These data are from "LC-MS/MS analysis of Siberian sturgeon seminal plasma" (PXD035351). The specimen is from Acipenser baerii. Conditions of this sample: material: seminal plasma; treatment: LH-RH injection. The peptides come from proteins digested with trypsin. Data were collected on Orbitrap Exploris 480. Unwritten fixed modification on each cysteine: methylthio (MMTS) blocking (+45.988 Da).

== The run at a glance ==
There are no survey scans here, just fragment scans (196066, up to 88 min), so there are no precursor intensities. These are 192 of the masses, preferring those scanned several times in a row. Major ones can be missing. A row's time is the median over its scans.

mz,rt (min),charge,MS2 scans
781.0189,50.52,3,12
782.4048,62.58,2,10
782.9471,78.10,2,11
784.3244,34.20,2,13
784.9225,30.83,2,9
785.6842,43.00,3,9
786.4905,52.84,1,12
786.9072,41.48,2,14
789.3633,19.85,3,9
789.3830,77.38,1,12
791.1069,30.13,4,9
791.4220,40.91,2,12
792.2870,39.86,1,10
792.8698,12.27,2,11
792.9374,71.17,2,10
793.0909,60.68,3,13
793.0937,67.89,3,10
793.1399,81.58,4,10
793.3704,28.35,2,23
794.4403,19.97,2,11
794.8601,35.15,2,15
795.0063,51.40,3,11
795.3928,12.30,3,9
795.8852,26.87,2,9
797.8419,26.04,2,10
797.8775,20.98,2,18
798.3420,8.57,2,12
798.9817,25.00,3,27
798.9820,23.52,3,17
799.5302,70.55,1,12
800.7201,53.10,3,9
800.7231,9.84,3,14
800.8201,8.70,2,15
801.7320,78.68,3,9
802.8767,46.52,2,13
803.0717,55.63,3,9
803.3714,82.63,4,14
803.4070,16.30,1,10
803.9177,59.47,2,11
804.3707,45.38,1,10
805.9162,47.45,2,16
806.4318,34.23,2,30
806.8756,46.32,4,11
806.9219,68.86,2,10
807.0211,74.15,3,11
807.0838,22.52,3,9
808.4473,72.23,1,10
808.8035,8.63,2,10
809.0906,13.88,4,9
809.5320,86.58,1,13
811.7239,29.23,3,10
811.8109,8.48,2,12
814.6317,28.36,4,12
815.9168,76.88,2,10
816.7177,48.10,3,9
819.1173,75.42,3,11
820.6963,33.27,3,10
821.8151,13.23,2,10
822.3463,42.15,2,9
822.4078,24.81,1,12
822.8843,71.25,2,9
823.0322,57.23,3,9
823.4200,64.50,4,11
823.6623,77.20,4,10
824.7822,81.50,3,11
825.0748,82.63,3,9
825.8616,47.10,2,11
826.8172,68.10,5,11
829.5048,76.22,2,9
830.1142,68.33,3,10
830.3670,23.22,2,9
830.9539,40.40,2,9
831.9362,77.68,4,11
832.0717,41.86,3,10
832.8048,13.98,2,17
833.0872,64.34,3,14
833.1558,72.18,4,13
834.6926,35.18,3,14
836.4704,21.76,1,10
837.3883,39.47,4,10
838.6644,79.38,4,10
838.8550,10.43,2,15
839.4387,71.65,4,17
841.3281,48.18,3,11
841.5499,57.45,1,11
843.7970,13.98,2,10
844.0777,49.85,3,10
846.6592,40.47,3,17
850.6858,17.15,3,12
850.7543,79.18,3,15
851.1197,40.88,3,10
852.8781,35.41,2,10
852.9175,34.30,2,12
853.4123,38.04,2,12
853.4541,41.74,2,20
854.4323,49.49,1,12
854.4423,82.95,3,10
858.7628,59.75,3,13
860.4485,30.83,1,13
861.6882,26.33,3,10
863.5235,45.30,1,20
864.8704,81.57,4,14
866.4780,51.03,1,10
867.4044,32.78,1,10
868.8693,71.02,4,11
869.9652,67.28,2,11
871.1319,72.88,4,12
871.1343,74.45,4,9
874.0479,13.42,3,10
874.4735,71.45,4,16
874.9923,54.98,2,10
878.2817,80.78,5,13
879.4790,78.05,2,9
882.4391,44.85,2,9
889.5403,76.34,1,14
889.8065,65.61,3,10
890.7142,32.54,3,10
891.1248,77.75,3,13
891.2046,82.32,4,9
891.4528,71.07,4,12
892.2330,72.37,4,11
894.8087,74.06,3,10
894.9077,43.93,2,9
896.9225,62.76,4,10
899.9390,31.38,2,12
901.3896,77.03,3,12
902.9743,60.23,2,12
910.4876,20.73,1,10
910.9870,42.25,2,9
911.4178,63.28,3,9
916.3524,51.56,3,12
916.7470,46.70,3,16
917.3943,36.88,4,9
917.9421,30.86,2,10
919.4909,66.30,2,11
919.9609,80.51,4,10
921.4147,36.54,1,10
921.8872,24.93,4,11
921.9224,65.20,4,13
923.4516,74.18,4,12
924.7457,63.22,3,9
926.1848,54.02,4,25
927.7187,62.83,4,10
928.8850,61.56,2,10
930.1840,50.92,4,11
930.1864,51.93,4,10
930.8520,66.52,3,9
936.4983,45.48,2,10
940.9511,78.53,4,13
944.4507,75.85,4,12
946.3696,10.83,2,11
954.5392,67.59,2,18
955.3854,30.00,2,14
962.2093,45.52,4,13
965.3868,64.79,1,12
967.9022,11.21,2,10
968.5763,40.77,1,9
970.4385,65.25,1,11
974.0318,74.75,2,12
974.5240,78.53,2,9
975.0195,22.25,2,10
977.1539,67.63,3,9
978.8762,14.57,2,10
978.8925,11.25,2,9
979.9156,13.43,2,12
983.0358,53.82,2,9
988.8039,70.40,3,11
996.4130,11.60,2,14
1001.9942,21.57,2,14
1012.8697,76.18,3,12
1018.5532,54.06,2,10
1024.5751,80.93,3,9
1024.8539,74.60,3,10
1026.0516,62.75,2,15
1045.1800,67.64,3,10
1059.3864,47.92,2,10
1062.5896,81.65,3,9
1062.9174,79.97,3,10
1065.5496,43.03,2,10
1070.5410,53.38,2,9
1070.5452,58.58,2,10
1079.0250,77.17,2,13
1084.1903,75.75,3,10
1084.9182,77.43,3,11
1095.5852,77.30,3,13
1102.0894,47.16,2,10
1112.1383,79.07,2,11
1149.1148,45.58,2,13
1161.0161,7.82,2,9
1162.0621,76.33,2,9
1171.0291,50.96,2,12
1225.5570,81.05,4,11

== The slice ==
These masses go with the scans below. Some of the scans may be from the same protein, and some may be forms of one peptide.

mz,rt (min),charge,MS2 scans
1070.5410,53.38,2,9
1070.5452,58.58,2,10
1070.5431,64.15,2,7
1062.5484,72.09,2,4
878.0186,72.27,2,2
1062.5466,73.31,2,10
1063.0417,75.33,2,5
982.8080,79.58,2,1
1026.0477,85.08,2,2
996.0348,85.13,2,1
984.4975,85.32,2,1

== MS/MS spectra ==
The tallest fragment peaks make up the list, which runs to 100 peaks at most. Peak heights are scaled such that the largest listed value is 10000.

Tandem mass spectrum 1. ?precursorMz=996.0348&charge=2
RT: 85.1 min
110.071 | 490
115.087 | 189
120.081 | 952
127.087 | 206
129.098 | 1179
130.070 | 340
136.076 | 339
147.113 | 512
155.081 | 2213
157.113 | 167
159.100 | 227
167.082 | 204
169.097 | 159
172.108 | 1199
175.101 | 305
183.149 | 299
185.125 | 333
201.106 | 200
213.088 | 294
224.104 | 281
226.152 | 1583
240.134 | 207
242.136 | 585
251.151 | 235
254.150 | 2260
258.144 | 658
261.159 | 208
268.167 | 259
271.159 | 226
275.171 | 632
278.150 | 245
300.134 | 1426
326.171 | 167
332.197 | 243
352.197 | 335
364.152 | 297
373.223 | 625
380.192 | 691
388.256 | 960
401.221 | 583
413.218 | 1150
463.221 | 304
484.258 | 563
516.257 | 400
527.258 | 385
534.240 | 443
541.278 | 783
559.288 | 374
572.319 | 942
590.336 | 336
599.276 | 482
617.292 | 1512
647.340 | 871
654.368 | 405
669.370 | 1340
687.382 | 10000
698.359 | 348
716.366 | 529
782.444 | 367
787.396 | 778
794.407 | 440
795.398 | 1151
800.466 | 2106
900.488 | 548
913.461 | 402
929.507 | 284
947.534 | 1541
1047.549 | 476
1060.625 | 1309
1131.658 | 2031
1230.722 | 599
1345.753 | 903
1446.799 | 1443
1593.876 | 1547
Ranked matches:
1. GSPGVFTDVALFLPW(ox)IQK, probability 0.85
From: Ovochymase-2 (EOD39_0509, A0A444U0Y8, Acipenser ruthenus)
Peak identities: y5 687.382, int(PGV) 254.150, int(PG) 155.081, y6 800.466, y9 1131.658, y13 1593.876, y7 947.534, int(PGVFTD) 617.292, y12 1446.799, int(PW(ox)) 300.134, y8 1060.625, int(LPW(ox)) 413.218, y3 388.256, imm(F) 120.081, y4-H2O 572.319, y11 1345.753, int(PW(ox)IQ) 541.278, b5-H2O 380.192, y2-NH3 258.144, y2 275.171, y10 1230.722, int(PGVF) 401.221, y1 147.113, b6-H2O 527.258, y4 590.336, int(VFTD) 463.221, int(FTD) 364.152, b3-H2O 224.104, int(ALF) 332.197, int(LF) 261.159, int(PG-CO) 127.087

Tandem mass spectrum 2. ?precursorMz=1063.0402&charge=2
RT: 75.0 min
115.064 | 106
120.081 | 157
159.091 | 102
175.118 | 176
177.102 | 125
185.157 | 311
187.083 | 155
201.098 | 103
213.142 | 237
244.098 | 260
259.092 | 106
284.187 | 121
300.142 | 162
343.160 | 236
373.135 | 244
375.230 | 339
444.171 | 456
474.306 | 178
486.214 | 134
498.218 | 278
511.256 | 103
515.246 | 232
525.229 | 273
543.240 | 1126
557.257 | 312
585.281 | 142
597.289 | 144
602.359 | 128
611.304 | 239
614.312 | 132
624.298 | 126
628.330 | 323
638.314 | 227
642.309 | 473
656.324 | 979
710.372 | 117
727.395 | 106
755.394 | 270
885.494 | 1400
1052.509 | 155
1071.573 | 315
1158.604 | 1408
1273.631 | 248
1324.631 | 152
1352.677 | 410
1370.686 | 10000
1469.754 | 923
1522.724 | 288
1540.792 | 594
Ranked matches:
1. IVGGEEAVPN(deam)SWPWQVSLR, probability 0.99
From: Ovochymase-2 (EOD39_0509, A0A444U0Y8, Acipenser ruthenus)
Peak identities: y11 1370.686, y9 1158.604, y7 885.494, b7 656.324, y12 1469.754, y13 1540.792, y11-H2O 1352.677, y3 375.230, a7 628.330, y8 1071.573, b8 755.394, y10 1273.631, int(GGEE) 373.135, int(VGGE) 343.160, b7-H2O 638.314, y4 474.306, y1 175.118, b6 585.281, y5 602.359, a8 727.395, int(EE) 259.092, imm(W) 159.091

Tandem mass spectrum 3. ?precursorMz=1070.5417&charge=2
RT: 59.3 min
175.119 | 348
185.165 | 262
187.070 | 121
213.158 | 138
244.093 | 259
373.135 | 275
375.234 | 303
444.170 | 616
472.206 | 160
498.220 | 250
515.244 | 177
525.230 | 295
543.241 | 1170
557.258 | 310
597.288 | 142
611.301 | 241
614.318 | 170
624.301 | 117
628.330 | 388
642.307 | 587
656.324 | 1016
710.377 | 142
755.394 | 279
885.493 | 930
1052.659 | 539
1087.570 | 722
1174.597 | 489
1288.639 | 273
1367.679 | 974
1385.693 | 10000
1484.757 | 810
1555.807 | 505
Compared with scan 2, this peptide measures about 15.00 Da heavier. Shared peaks include scan 2's b7, b8, y1, y3 and y7. Moved by the same mass: scan 2's y10 to 1288.639, y11 to 1385.693, y12 to 1484.757, y13 to 1555.807.
Ranked matches:
1. IVGGEEAVPNSW(ox)PWQVSLR, probability 0.75
From: Ovochymase-2 (EOD39_0509, A0A444U0Y8, Acipenser ruthenus), if the peptide is right
Peak identities: y11 1385.693, b7 656.324, y11-H2O 1367.679, y7 885.493, y12 1484.757, y8 1087.570, y13 1555.807, y9 1174.597, a7 628.330, y1 175.119, y3 375.234, b8 755.394, int(GGEE) 373.135, y10 1288.639, a2 185.165, int(GGE) 244.093, b2 213.158, int(GE) 187.070

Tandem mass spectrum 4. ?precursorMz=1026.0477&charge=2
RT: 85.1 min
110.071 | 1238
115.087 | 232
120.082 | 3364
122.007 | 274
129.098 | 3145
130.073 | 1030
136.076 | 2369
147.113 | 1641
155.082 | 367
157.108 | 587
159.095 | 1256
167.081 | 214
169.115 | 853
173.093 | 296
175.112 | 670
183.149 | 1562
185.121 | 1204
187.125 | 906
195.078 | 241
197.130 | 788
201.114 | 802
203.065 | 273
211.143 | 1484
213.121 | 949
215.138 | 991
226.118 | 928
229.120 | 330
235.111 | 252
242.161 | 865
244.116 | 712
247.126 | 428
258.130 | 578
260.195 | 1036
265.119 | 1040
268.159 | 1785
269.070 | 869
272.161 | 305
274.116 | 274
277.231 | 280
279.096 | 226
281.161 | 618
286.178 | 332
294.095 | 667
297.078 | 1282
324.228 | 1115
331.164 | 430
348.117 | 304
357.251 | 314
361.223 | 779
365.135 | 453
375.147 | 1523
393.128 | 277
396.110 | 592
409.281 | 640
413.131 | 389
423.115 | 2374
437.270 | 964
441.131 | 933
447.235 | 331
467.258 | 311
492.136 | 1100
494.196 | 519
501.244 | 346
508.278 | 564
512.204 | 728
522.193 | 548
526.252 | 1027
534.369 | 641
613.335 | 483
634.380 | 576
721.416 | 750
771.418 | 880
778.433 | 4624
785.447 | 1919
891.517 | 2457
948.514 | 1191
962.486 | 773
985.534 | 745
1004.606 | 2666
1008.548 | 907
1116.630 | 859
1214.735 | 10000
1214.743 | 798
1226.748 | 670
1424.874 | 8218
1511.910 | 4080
Ranked matches:
1. FCGSVSPLPILIGSSSVTLK, probability 0.99
From: Ovochymase-2 (EOD39_0509, A0A444U0Y8, Acipenser ruthenus)
Peak identities: y12 1214.735, y14 1424.874, y8 778.433, y15 1511.910, imm(F) 120.082, y10 1004.606, y9 891.517, b4-H2O 423.115, y1 147.113, int(PL-CO) 183.149, int(PL) 211.143, b2 297.078, int(LPI) 324.228, y2 260.195, int(TL) 215.138, b4 441.131, int(TL-H2O) 197.130, y7 721.416, int(PLPIL) 534.369, y6 634.380, b5-H2O 522.193, int(GSVS) 331.164, a4 413.131, int(CGSV) 393.128

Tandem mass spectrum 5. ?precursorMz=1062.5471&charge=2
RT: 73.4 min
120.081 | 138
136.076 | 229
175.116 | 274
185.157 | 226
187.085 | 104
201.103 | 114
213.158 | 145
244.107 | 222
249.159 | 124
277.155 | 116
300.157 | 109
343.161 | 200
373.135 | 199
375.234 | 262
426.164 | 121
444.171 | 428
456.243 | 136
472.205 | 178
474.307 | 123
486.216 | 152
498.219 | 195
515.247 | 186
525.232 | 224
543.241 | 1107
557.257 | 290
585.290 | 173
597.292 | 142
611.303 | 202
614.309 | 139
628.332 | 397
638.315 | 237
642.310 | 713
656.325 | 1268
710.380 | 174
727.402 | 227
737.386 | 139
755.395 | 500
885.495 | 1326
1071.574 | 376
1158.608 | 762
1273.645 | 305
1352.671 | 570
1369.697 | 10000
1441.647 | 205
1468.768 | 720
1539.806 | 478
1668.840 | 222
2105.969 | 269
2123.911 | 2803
Relative to scan 2, this peptide measures about 0.99 Da lighter. Shared peaks include that scan's b7, b8, y1, y3, y4, y7, y8 and y9. Shifted by that mass: scan 2's y11 to 1369.697, y12 to 1468.768, y13 to 1539.806.
Ranked matches:
1. IVGGEEAVPNSWPWQVSLR, probability 0.99
From: Ovochymase-2 (EOD39_0509, A0A444U0Y8, Acipenser ruthenus)
Peak identities: y11 1369.697, y7 885.495, b7 656.325, y9 1158.608, y12 1468.768, y11-NH3 1352.671, b8 755.395, y13 1539.806, a7 628.332, y8 1071.574, y1 175.116, y3 375.234, b7-H2O 638.315, a8 727.402, y14 1668.840, int(VGGE) 343.161, int(GGEE) 373.135, b6 585.290, b2 213.158, b8-H2O 737.386, b5 456.243, y4 474.307, int(EAV) 300.157

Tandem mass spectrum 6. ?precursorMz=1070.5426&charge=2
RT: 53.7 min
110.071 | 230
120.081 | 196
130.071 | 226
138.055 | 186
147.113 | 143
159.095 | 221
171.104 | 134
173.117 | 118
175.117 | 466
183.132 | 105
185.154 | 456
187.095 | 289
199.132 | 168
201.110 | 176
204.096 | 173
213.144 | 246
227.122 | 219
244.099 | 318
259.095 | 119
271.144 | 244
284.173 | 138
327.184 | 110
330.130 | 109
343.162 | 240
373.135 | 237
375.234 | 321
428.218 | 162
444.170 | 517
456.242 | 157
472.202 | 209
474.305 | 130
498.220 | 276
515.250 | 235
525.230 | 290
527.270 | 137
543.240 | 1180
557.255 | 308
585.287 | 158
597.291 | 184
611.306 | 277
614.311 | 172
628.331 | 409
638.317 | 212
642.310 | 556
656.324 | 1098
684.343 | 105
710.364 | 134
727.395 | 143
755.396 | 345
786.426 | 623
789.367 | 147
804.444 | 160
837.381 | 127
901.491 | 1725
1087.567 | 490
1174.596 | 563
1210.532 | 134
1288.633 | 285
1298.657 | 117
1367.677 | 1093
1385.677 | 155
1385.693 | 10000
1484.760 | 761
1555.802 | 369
Against scan 5, this peptide measures about 15.99 Da heavier. Recurring here: scan 5's b5, b6, b7, b8, y1, y3 and y4. Shifted by that mass: that scan's y7 to 901.491, y8 to 1087.567, y9 to 1174.596, y11 to 1385.693, y12 to 1484.760.
Ranked matches:
1. IVGGEEAVPNSWPW(ox)QVSLR, probability 0.70
From: Ovochymase-2 (EOD39_0509, A0A444U0Y8, Acipenser ruthenus), if the peptide is right
Peak identities: y11 1385.693, y7 901.491, b7 656.324, y11-H2O 1367.677, y12 1484.760, y6-H2O 786.426, y9 1174.596, y8 1087.567, y1 175.117, a7 628.331, y13 1555.802, b8 755.396, y3 375.234, y10 1288.633, int(VGGE) 343.162, int(GGEE) 373.135, b7-H2O 638.317, y6 804.444, b6 585.287, b5 456.242, a8 727.395, y4 474.305, int(EEA) 330.130, y11-H2O^2+ 684.343

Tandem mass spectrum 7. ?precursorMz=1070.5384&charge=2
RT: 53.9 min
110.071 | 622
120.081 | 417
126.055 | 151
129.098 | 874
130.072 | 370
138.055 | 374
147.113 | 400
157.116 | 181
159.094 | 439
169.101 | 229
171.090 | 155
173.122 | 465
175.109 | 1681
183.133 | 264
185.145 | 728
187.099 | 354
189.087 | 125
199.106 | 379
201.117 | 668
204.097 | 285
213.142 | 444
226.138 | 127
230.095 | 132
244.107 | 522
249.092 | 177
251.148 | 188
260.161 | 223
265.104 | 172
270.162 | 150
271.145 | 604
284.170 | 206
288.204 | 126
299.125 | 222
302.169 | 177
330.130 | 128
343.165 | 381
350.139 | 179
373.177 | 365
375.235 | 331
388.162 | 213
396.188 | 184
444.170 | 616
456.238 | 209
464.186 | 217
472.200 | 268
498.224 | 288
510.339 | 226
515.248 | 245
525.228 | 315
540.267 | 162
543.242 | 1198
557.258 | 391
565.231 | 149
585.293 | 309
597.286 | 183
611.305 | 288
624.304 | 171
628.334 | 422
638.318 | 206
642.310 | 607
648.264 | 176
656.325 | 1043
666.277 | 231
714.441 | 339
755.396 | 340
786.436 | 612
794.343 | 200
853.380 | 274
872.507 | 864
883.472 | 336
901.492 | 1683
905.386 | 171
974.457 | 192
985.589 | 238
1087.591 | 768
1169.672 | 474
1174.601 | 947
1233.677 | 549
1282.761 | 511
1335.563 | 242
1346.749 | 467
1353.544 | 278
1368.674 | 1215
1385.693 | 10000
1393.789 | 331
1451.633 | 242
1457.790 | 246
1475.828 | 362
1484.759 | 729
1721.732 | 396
Ranked matches:
1. IVGGEEAVPNSWPW(ox)QVSLR, probability 0.30
2. IVGGEEAVPNSWP(ox)WQVSLR, probability 0.05
From: Ovochymase-2 (EOD39_0509, A0A444U0Y8, Acipenser ruthenus), if the peptide is right
Peak identities, taking the likeliest candidate: y11 1385.693, y7 901.492, y11-NH3 1368.674, b7 656.325, y9 1174.601, y12 1484.759, y6-H2O 786.436, imm(W) 159.094, a7 628.334, b8 755.396, y7-H2O 883.472, y3 375.235, b6 585.293, int(NSW) 388.162, b5 456.238, b7-H2O 638.318, int(EEA) 330.130, y2 288.204

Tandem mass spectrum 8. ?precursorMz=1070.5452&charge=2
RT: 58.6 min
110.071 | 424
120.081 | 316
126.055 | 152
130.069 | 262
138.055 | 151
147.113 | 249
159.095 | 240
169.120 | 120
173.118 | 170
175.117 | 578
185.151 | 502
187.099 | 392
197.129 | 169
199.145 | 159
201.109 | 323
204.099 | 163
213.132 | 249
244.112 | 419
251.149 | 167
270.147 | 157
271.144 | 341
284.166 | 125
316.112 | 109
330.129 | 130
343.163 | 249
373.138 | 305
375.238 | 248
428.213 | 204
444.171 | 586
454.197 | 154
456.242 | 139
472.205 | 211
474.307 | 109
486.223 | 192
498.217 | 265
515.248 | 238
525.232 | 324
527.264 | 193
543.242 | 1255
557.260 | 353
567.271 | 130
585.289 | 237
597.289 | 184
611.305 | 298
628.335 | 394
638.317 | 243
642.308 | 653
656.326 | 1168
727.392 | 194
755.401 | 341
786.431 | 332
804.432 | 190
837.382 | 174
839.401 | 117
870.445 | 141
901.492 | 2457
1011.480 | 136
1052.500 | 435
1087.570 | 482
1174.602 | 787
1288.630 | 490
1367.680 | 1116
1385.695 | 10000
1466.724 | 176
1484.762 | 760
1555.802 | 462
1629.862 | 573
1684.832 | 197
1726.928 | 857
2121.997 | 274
Relative to scan 5, this peptide measures about 16.00 Da heavier. Recurring here: scan 5's b5, b6, b7, b8, y1, y3 and y4. Moved by the same mass: scan 5's y7 to 901.492, y8 to 1087.570, y9 to 1174.602, y11 to 1385.695, y12 to 1484.762.
Ranked matches:
1. IVGGEEAVPNSWPW(ox)QVSLR, probability 0.70
From: Ovochymase-2 (EOD39_0509, A0A444U0Y8, Acipenser ruthenus), if the peptide is right
Peak identities: y11 1385.695, y7 901.492, b7 656.326, y11-H2O 1367.680, y9 1174.602, y12 1484.762, y1 175.117, y10 1288.630, y8 1087.570, y13 1555.802, b8 755.401, y6-H2O 786.431, int(GGEE) 373.138, int(VGGE) 343.163, y3 375.238, b7-H2O 638.317, imm(W) 159.095, b6 585.289, y14 1684.832, int(PW(ox)QV) 527.264, y6 804.432, int(VP) 197.129, b5 456.242, int(EEA) 330.129, b6-H2O 567.271, int(GEE) 316.112, y4 474.307

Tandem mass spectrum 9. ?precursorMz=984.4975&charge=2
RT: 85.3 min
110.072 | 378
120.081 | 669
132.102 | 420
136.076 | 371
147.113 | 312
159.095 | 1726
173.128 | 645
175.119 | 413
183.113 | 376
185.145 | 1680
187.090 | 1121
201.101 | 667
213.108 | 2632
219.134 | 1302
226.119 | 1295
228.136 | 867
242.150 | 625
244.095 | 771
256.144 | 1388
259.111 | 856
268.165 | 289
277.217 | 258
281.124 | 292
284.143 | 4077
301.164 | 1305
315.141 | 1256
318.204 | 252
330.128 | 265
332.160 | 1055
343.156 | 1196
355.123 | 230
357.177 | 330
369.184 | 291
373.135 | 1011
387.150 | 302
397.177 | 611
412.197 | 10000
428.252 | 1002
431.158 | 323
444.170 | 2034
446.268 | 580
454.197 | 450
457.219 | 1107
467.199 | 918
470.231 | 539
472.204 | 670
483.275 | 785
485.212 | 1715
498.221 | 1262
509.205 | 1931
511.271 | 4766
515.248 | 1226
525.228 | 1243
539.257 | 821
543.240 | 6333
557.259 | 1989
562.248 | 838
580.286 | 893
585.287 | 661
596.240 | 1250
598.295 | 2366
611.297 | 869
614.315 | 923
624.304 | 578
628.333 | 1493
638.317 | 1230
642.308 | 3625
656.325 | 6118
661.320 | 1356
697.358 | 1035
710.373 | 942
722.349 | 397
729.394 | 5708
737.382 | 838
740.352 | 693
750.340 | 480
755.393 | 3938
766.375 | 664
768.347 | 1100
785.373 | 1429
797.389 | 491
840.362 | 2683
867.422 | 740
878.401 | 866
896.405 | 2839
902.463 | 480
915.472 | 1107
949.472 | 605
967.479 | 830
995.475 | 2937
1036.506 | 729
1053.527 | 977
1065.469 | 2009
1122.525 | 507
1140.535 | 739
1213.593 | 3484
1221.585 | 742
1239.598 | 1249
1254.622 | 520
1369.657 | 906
Relative to scan 5, this peptide measures about 156.10 Da lighter. Recurring here: scan 5's b6, b7 and b8. Moved by the same mass: scan 5's y3 to 219.134 (y2 here), y4 to 318.204 (y3 here), y7 to 729.394 (y6 here), y8 to 915.472 (y7 here), y11 to 1213.593 (y10 here).
Ranked matches:
1. IVGGEEAVPNSWPWQVSL, probability 0.99
From: Ovochymase-2 (EOD39_0509, A0A444U0Y8, Acipenser ruthenus)
Peak identities: int(PWQ) 412.197, b7 656.325, y6 729.394, b8 755.393, y10 1213.593, int(PWQVS) 598.295, int(PNSW) 485.212, a7 628.333, y2 219.134, b12 1239.598, b7-H2O 638.317, y7 915.472, int(PNSWPW) 768.347, int(GGEE) 373.135, y4-H2O 428.252, b11 1053.527, b8-H2O 737.382, int(GGE) 244.095, b12-H2O 1221.585, b6 585.287, y1 132.102, int(GEEA) 387.150, int(AVP) 268.165, int(EEA) 330.128, y3 318.204

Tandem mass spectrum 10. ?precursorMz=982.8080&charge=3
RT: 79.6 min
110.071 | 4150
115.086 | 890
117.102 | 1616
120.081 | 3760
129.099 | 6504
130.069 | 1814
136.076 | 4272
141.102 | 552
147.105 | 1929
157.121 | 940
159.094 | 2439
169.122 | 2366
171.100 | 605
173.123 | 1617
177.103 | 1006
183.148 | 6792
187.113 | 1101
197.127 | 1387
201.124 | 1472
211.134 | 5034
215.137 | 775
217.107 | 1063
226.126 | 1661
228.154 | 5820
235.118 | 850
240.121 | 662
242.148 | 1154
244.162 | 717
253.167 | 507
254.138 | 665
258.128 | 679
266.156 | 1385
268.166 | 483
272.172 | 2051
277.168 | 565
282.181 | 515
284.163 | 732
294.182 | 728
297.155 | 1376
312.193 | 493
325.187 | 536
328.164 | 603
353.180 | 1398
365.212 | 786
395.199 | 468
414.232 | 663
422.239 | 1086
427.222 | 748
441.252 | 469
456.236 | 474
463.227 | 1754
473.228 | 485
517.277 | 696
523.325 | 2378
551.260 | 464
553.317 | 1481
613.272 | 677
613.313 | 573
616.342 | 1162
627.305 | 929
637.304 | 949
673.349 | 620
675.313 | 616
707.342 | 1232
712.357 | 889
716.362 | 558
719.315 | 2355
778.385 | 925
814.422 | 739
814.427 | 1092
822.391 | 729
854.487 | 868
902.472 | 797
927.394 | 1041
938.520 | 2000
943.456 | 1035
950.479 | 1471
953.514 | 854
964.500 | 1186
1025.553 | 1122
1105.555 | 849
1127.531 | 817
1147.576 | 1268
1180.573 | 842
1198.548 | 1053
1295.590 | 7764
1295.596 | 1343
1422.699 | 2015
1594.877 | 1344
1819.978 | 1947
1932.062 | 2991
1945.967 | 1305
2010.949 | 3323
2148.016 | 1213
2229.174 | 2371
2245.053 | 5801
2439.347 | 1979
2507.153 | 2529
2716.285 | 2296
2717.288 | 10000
Ranked matches:
1. VQPICLPHPDEVFKPGTLCTTTGWGR with an M+2 precursor, probability 0.70
From: Ovochymase-2 (EOD39_0509, A0A444U0Y8, Acipenser ruthenus), if the peptide is right
Peak identities: y24 2717.288, y12 1295.590, y20 2245.053, imm(H) 110.071, imm(F) 120.081, y18 2010.949, y22 2507.153, imm(W) 159.094, int(PICLPH) 707.342, y19 2148.016, y11 1198.548, y8 927.394, y7 778.385, y13^2+ 712.357, b16^2+ 902.472, int(PHPDEV) 675.313, int(PDEVFK) 716.362, b3 325.187, int(PICL) 473.228

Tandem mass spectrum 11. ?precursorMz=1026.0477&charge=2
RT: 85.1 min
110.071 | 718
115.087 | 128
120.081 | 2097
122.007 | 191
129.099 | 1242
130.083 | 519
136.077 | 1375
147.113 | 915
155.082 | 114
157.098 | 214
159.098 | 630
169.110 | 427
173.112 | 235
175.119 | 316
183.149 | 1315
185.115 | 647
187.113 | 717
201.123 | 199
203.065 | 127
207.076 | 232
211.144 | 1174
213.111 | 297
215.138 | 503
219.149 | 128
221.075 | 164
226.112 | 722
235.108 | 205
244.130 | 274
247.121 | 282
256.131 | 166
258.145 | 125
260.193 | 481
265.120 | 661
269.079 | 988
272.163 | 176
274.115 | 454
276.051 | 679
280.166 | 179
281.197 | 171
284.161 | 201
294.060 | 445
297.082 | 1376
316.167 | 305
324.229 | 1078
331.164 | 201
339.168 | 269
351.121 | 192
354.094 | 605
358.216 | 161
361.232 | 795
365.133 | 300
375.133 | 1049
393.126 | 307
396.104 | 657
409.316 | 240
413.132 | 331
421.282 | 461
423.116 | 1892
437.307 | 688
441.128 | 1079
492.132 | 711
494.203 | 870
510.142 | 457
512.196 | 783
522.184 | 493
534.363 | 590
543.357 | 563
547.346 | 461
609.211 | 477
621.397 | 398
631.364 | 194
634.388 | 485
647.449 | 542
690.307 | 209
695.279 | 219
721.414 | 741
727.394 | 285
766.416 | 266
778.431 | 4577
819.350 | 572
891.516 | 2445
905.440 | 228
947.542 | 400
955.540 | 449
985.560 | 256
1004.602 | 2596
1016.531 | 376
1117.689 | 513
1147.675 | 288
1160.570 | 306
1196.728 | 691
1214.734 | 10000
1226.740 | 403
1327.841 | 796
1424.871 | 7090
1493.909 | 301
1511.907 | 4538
Same precursor as scan 4 and at about the same time. Recurring here: scan 4's y6, y7, y8, y9, y10, y12, y14 and y15.
Ranked matches:
1. FCGSVSPLPILIGSSSVTLK, probability 0.99
From: Ovochymase-2 (EOD39_0509, A0A444U0Y8, Acipenser ruthenus)
Peak identities: y12 1214.734, y14 1424.871, y8 778.431, y15 1511.907, y10 1004.602, y9 891.516, imm(F) 120.081, b4-H2O 423.116, int(PL-CO) 183.149, int(PL) 211.144, b4 441.128, int(LPI) 324.229, a2 269.079, y1 147.113, y13 1327.841, y7 721.414, y12-H2O 1196.728, b3 354.094, int(PLPIL) 534.363, b8-H2O 819.350, int(PLPILI) 647.449, y11 1117.689, int(TL) 215.138, b5-H2O 522.184, y6 634.388, y2 260.193, b6-H2O 609.211, int(PLPI) 421.282, y5 547.346, int(CGS) 294.060, a4 413.132, int(CGSV) 393.126, b11 1160.570, y15-H2O 1493.909, int(GSV) 244.130, int(VSP) 284.161, int(GSVS) 331.164, int(VT) 201.123, int(IGS) 258.145

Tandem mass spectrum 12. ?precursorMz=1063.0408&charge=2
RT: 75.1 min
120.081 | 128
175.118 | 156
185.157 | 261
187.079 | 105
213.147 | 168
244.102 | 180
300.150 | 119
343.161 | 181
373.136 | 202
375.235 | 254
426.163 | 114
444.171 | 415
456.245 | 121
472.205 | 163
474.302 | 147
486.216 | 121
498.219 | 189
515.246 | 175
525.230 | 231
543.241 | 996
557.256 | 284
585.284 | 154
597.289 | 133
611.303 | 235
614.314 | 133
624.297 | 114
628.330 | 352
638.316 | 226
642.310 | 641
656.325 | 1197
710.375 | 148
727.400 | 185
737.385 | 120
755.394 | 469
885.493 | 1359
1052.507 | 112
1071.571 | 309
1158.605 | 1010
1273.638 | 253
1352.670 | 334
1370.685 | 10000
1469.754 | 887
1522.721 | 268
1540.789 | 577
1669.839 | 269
Same precursor as scan 2 and at about the same time. The peaks in common include that scan's y4, y7, y8, y9, y10, y11, y12 and y13.
Ranked matches:
1. IVGGEEAVPN(deam)SWPWQVSLR, probability 0.99
From: Ovochymase-2 (EOD39_0509, A0A444U0Y8, Acipenser ruthenus)
Peak identities: y11 1370.685, y7 885.493, b7 656.325, y9 1158.605, y12 1469.754, y13 1540.789, b8 755.394, a7 628.330, y11-H2O 1352.670, y8 1071.571, y14 1669.839, y3 375.235, y10 1273.638, b7-H2O 638.316, int(GGEE) 373.136, a8 727.400, int(VGGE) 343.161, y1 175.118, b6 585.284, y4 474.302, b5 456.245, b8-H2O 737.385

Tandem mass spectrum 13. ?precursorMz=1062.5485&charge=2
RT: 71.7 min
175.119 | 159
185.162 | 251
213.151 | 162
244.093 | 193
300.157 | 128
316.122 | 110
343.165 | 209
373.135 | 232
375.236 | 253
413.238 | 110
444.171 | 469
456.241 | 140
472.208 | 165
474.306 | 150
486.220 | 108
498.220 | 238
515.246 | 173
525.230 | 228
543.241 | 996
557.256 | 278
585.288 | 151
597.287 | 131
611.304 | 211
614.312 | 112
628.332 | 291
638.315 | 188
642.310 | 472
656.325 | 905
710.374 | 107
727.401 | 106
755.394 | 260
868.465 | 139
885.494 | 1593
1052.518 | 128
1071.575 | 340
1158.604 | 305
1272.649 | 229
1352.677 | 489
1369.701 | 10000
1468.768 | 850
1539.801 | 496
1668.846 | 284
The same precursor as scan 5, but 2 min earlier. Shared peaks include scan 5's y4, y7, y8, y9, y11, y12, y13 and y14.
Ranked matches:
1. IVGGEEAVPNSWPWQVSLR, probability 0.99
From: Ovochymase-2 (EOD39_0509, A0A444U0Y8, Acipenser ruthenus)
Peak identities: y11 1369.701, y7 885.494, b7 656.325, y12 1468.768, y13 1539.801, y11-NH3 1352.677, y8 1071.575, y9 1158.604, a7 628.332, y14 1668.846, b8 755.394, y3 375.236, a2 185.162, int(GGEE) 373.135, y10 1272.649, int(GGE) 244.093, b7-H2O 638.315, y1 175.119, b6 585.288, y4 474.306, b5 456.241, y7-NH3 868.465, int(EAV) 300.157, a8 727.401

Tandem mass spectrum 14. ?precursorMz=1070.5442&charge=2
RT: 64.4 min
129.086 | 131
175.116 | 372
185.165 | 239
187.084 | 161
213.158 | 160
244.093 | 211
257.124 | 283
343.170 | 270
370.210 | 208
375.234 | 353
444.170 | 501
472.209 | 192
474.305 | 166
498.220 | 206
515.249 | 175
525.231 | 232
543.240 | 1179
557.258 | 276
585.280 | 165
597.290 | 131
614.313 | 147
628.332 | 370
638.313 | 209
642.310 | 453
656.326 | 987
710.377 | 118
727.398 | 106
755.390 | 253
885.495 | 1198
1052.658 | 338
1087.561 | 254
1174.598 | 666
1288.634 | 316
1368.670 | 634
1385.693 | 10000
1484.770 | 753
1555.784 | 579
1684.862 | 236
Compared with scan 13, the neutral mass is about 15.99 Da heavier. The peaks in common include scan 13's b6, b7, b8, y1, y3, y4 and y7. Moved by the same mass: scan 13's y8 to 1087.561, y9 to 1174.598, y10 to 1288.634, y11 to 1385.693, y12 to 1484.770.
Ranked matches:
1. IVGGEEAVPNSW(ox)PWQVSLR, probability 0.75
From: Ovochymase-2 (EOD39_0509, A0A444U0Y8, Acipenser ruthenus), if the peptide is right
Peak identities: y11 1385.693, y7 885.495, b7 656.326, y12 1484.770, y9 1174.598, y11-NH3 1368.670, y13 1555.784, y1 175.116, a7 628.332, y3 375.234, y10 1288.634, y8 1087.561, b8 755.390, a2 185.165, y14 1684.862, int(GGE) 244.093, b7-H2O 638.313, y4 474.305, b6 585.280, b2 213.158, a8 727.398

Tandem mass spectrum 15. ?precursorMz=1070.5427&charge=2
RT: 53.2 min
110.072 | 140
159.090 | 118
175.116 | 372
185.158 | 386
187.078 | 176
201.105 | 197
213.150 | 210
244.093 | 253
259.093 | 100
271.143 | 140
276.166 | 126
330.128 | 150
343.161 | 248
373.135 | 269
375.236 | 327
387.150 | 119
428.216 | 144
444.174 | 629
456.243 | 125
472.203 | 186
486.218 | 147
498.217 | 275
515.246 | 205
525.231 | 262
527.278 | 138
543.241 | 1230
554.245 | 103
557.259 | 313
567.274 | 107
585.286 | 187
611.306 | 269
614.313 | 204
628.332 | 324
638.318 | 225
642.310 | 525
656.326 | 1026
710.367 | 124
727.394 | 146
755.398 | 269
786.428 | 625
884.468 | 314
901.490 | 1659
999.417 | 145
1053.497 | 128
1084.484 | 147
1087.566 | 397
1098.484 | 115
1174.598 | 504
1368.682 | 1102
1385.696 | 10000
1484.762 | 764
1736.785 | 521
Compared with scan 13, this peptide measures about 15.99 Da heavier. The peaks in common include that scan's b5, b6, b7, b8, y1 and y3. Moved by the same mass: that scan's y7 to 901.490, y8 to 1087.566, y9 to 1174.598, y11 to 1385.696, y12 to 1484.762.
Ranked matches:
1. IVGGEEAVPNSWPW(ox)QVSLR, probability 0.60
2. IVGGEEAVPNSWP(ox)WQVSLR, probability 0.15
From: Ovochymase-2 (EOD39_0509, A0A444U0Y8, Acipenser ruthenus), if the peptide is right
Peak identities, taking the likeliest candidate: y11 1385.696, y7 901.490, y11-NH3 1368.682, b7 656.326, y12 1484.762, y6-H2O 786.428, y9 1174.598, y8 1087.566, y1 175.116, y3 375.236, a7 628.332, y7-NH3 884.468, b8 755.398, int(GGEE) 373.135, int(GGE) 244.093, int(VGGE) 343.161, b7-H2O 638.318, b6 585.286, int(EEA) 330.128, a8 727.394, b5 456.243, int(GEEA) 387.150, imm(W) 159.090, b6-H2O 567.274, int(EE) 259.093

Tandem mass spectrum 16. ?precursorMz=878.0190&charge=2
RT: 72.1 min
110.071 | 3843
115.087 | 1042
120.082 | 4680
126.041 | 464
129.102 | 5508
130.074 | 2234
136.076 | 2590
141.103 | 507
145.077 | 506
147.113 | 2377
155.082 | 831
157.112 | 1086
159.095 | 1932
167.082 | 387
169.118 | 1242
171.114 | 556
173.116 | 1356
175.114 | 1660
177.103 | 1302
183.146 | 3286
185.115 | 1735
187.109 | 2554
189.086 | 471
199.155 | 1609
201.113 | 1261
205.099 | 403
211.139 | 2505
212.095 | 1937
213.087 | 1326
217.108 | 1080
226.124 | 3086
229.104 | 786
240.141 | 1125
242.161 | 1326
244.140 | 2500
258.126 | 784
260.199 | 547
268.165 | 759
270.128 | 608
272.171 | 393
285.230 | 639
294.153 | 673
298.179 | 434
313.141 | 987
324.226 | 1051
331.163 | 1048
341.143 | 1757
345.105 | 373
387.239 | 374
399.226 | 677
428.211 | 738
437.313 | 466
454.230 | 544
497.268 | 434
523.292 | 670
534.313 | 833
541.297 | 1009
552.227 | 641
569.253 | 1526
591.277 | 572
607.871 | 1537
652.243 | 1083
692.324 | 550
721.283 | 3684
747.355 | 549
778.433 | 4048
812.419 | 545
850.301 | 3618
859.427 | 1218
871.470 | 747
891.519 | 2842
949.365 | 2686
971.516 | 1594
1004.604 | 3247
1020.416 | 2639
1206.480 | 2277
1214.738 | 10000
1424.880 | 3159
Against scan 4, this peptide measures about 296.06 Da lighter. The peaks in common include scan 4's y1, y2, y8, y9, y10, y12 and y14.
Ranked matches:
1. GSVSPLPILIGSSSVTLK, probability 0.90
From: Ovochymase-2 (EOD39_0509, A0A444U0Y8, Acipenser ruthenus)
Peak identities: y12 1214.738, y1-H2O 129.102, y8 778.433, y10 1004.604, y14 1424.880, y9 891.519, y1 147.113, y12^2+ 607.871, b4 331.163, b6 541.297, b5 428.211, b6-H2O 523.292, y2 260.199, int(LPIL) 437.313, int(SPL) 298.179

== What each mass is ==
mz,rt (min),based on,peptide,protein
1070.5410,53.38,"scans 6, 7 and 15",IVGGEEAVPNSWPW(ox)QVSLR (uncertain),"Ovochymase-2 (A0A444U0Y8), if the peptide is right"
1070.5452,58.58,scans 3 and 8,IVGGEEAVPNSW(ox)PWQVSLR (uncertain),"Ovochymase-2 (A0A444U0Y8), if the peptide is right"
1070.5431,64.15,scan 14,IVGGEEAVPNSW(ox)PWQVSLR (uncertain),"Ovochymase-2 (A0A444U0Y8), if the peptide is right"
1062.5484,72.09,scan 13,IVGGEEAVPNSWPWQVSLR,Ovochymase-2 (A0A444U0Y8)
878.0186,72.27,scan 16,GSVSPLPILIGSSSVTLK,Ovochymase-2 (A0A444U0Y8)
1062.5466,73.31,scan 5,IVGGEEAVPNSWPWQVSLR,Ovochymase-2 (A0A444U0Y8)
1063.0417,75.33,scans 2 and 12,IVGGEEAVPN(deam)SWPWQVSLR,Ovochymase-2 (A0A444U0Y8)
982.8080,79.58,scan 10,VQPICLPHPDEVFKPGTLCTTTGWGR with an M+2 precursor (uncertain),"Ovochymase-2 (A0A444U0Y8), if the peptide is right"
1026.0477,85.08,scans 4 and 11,FCGSVSPLPILIGSSSVTLK,Ovochymase-2 (A0A444U0Y8)
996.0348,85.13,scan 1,GSPGVFTDVALFLPW(ox)IQK,Ovochymase-2 (A0A444U0Y8)
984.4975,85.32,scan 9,IVGGEEAVPNSWPWQVSL,Ovochymase-2 (A0A444U0Y8)

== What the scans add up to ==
- Scans 1, 2, 4, 5, 9, 11, 12, 13 and 16: 5 peptides of Ovochymase-2 (EOD39_0509, A0A444U0Y8, Acipenser ruthenus). These scans cover residues 155-172, 254-273 and 434-452 of its 842 residues. Scans 3, 6, 7, 8, 10, 14 and 15 may belong here too.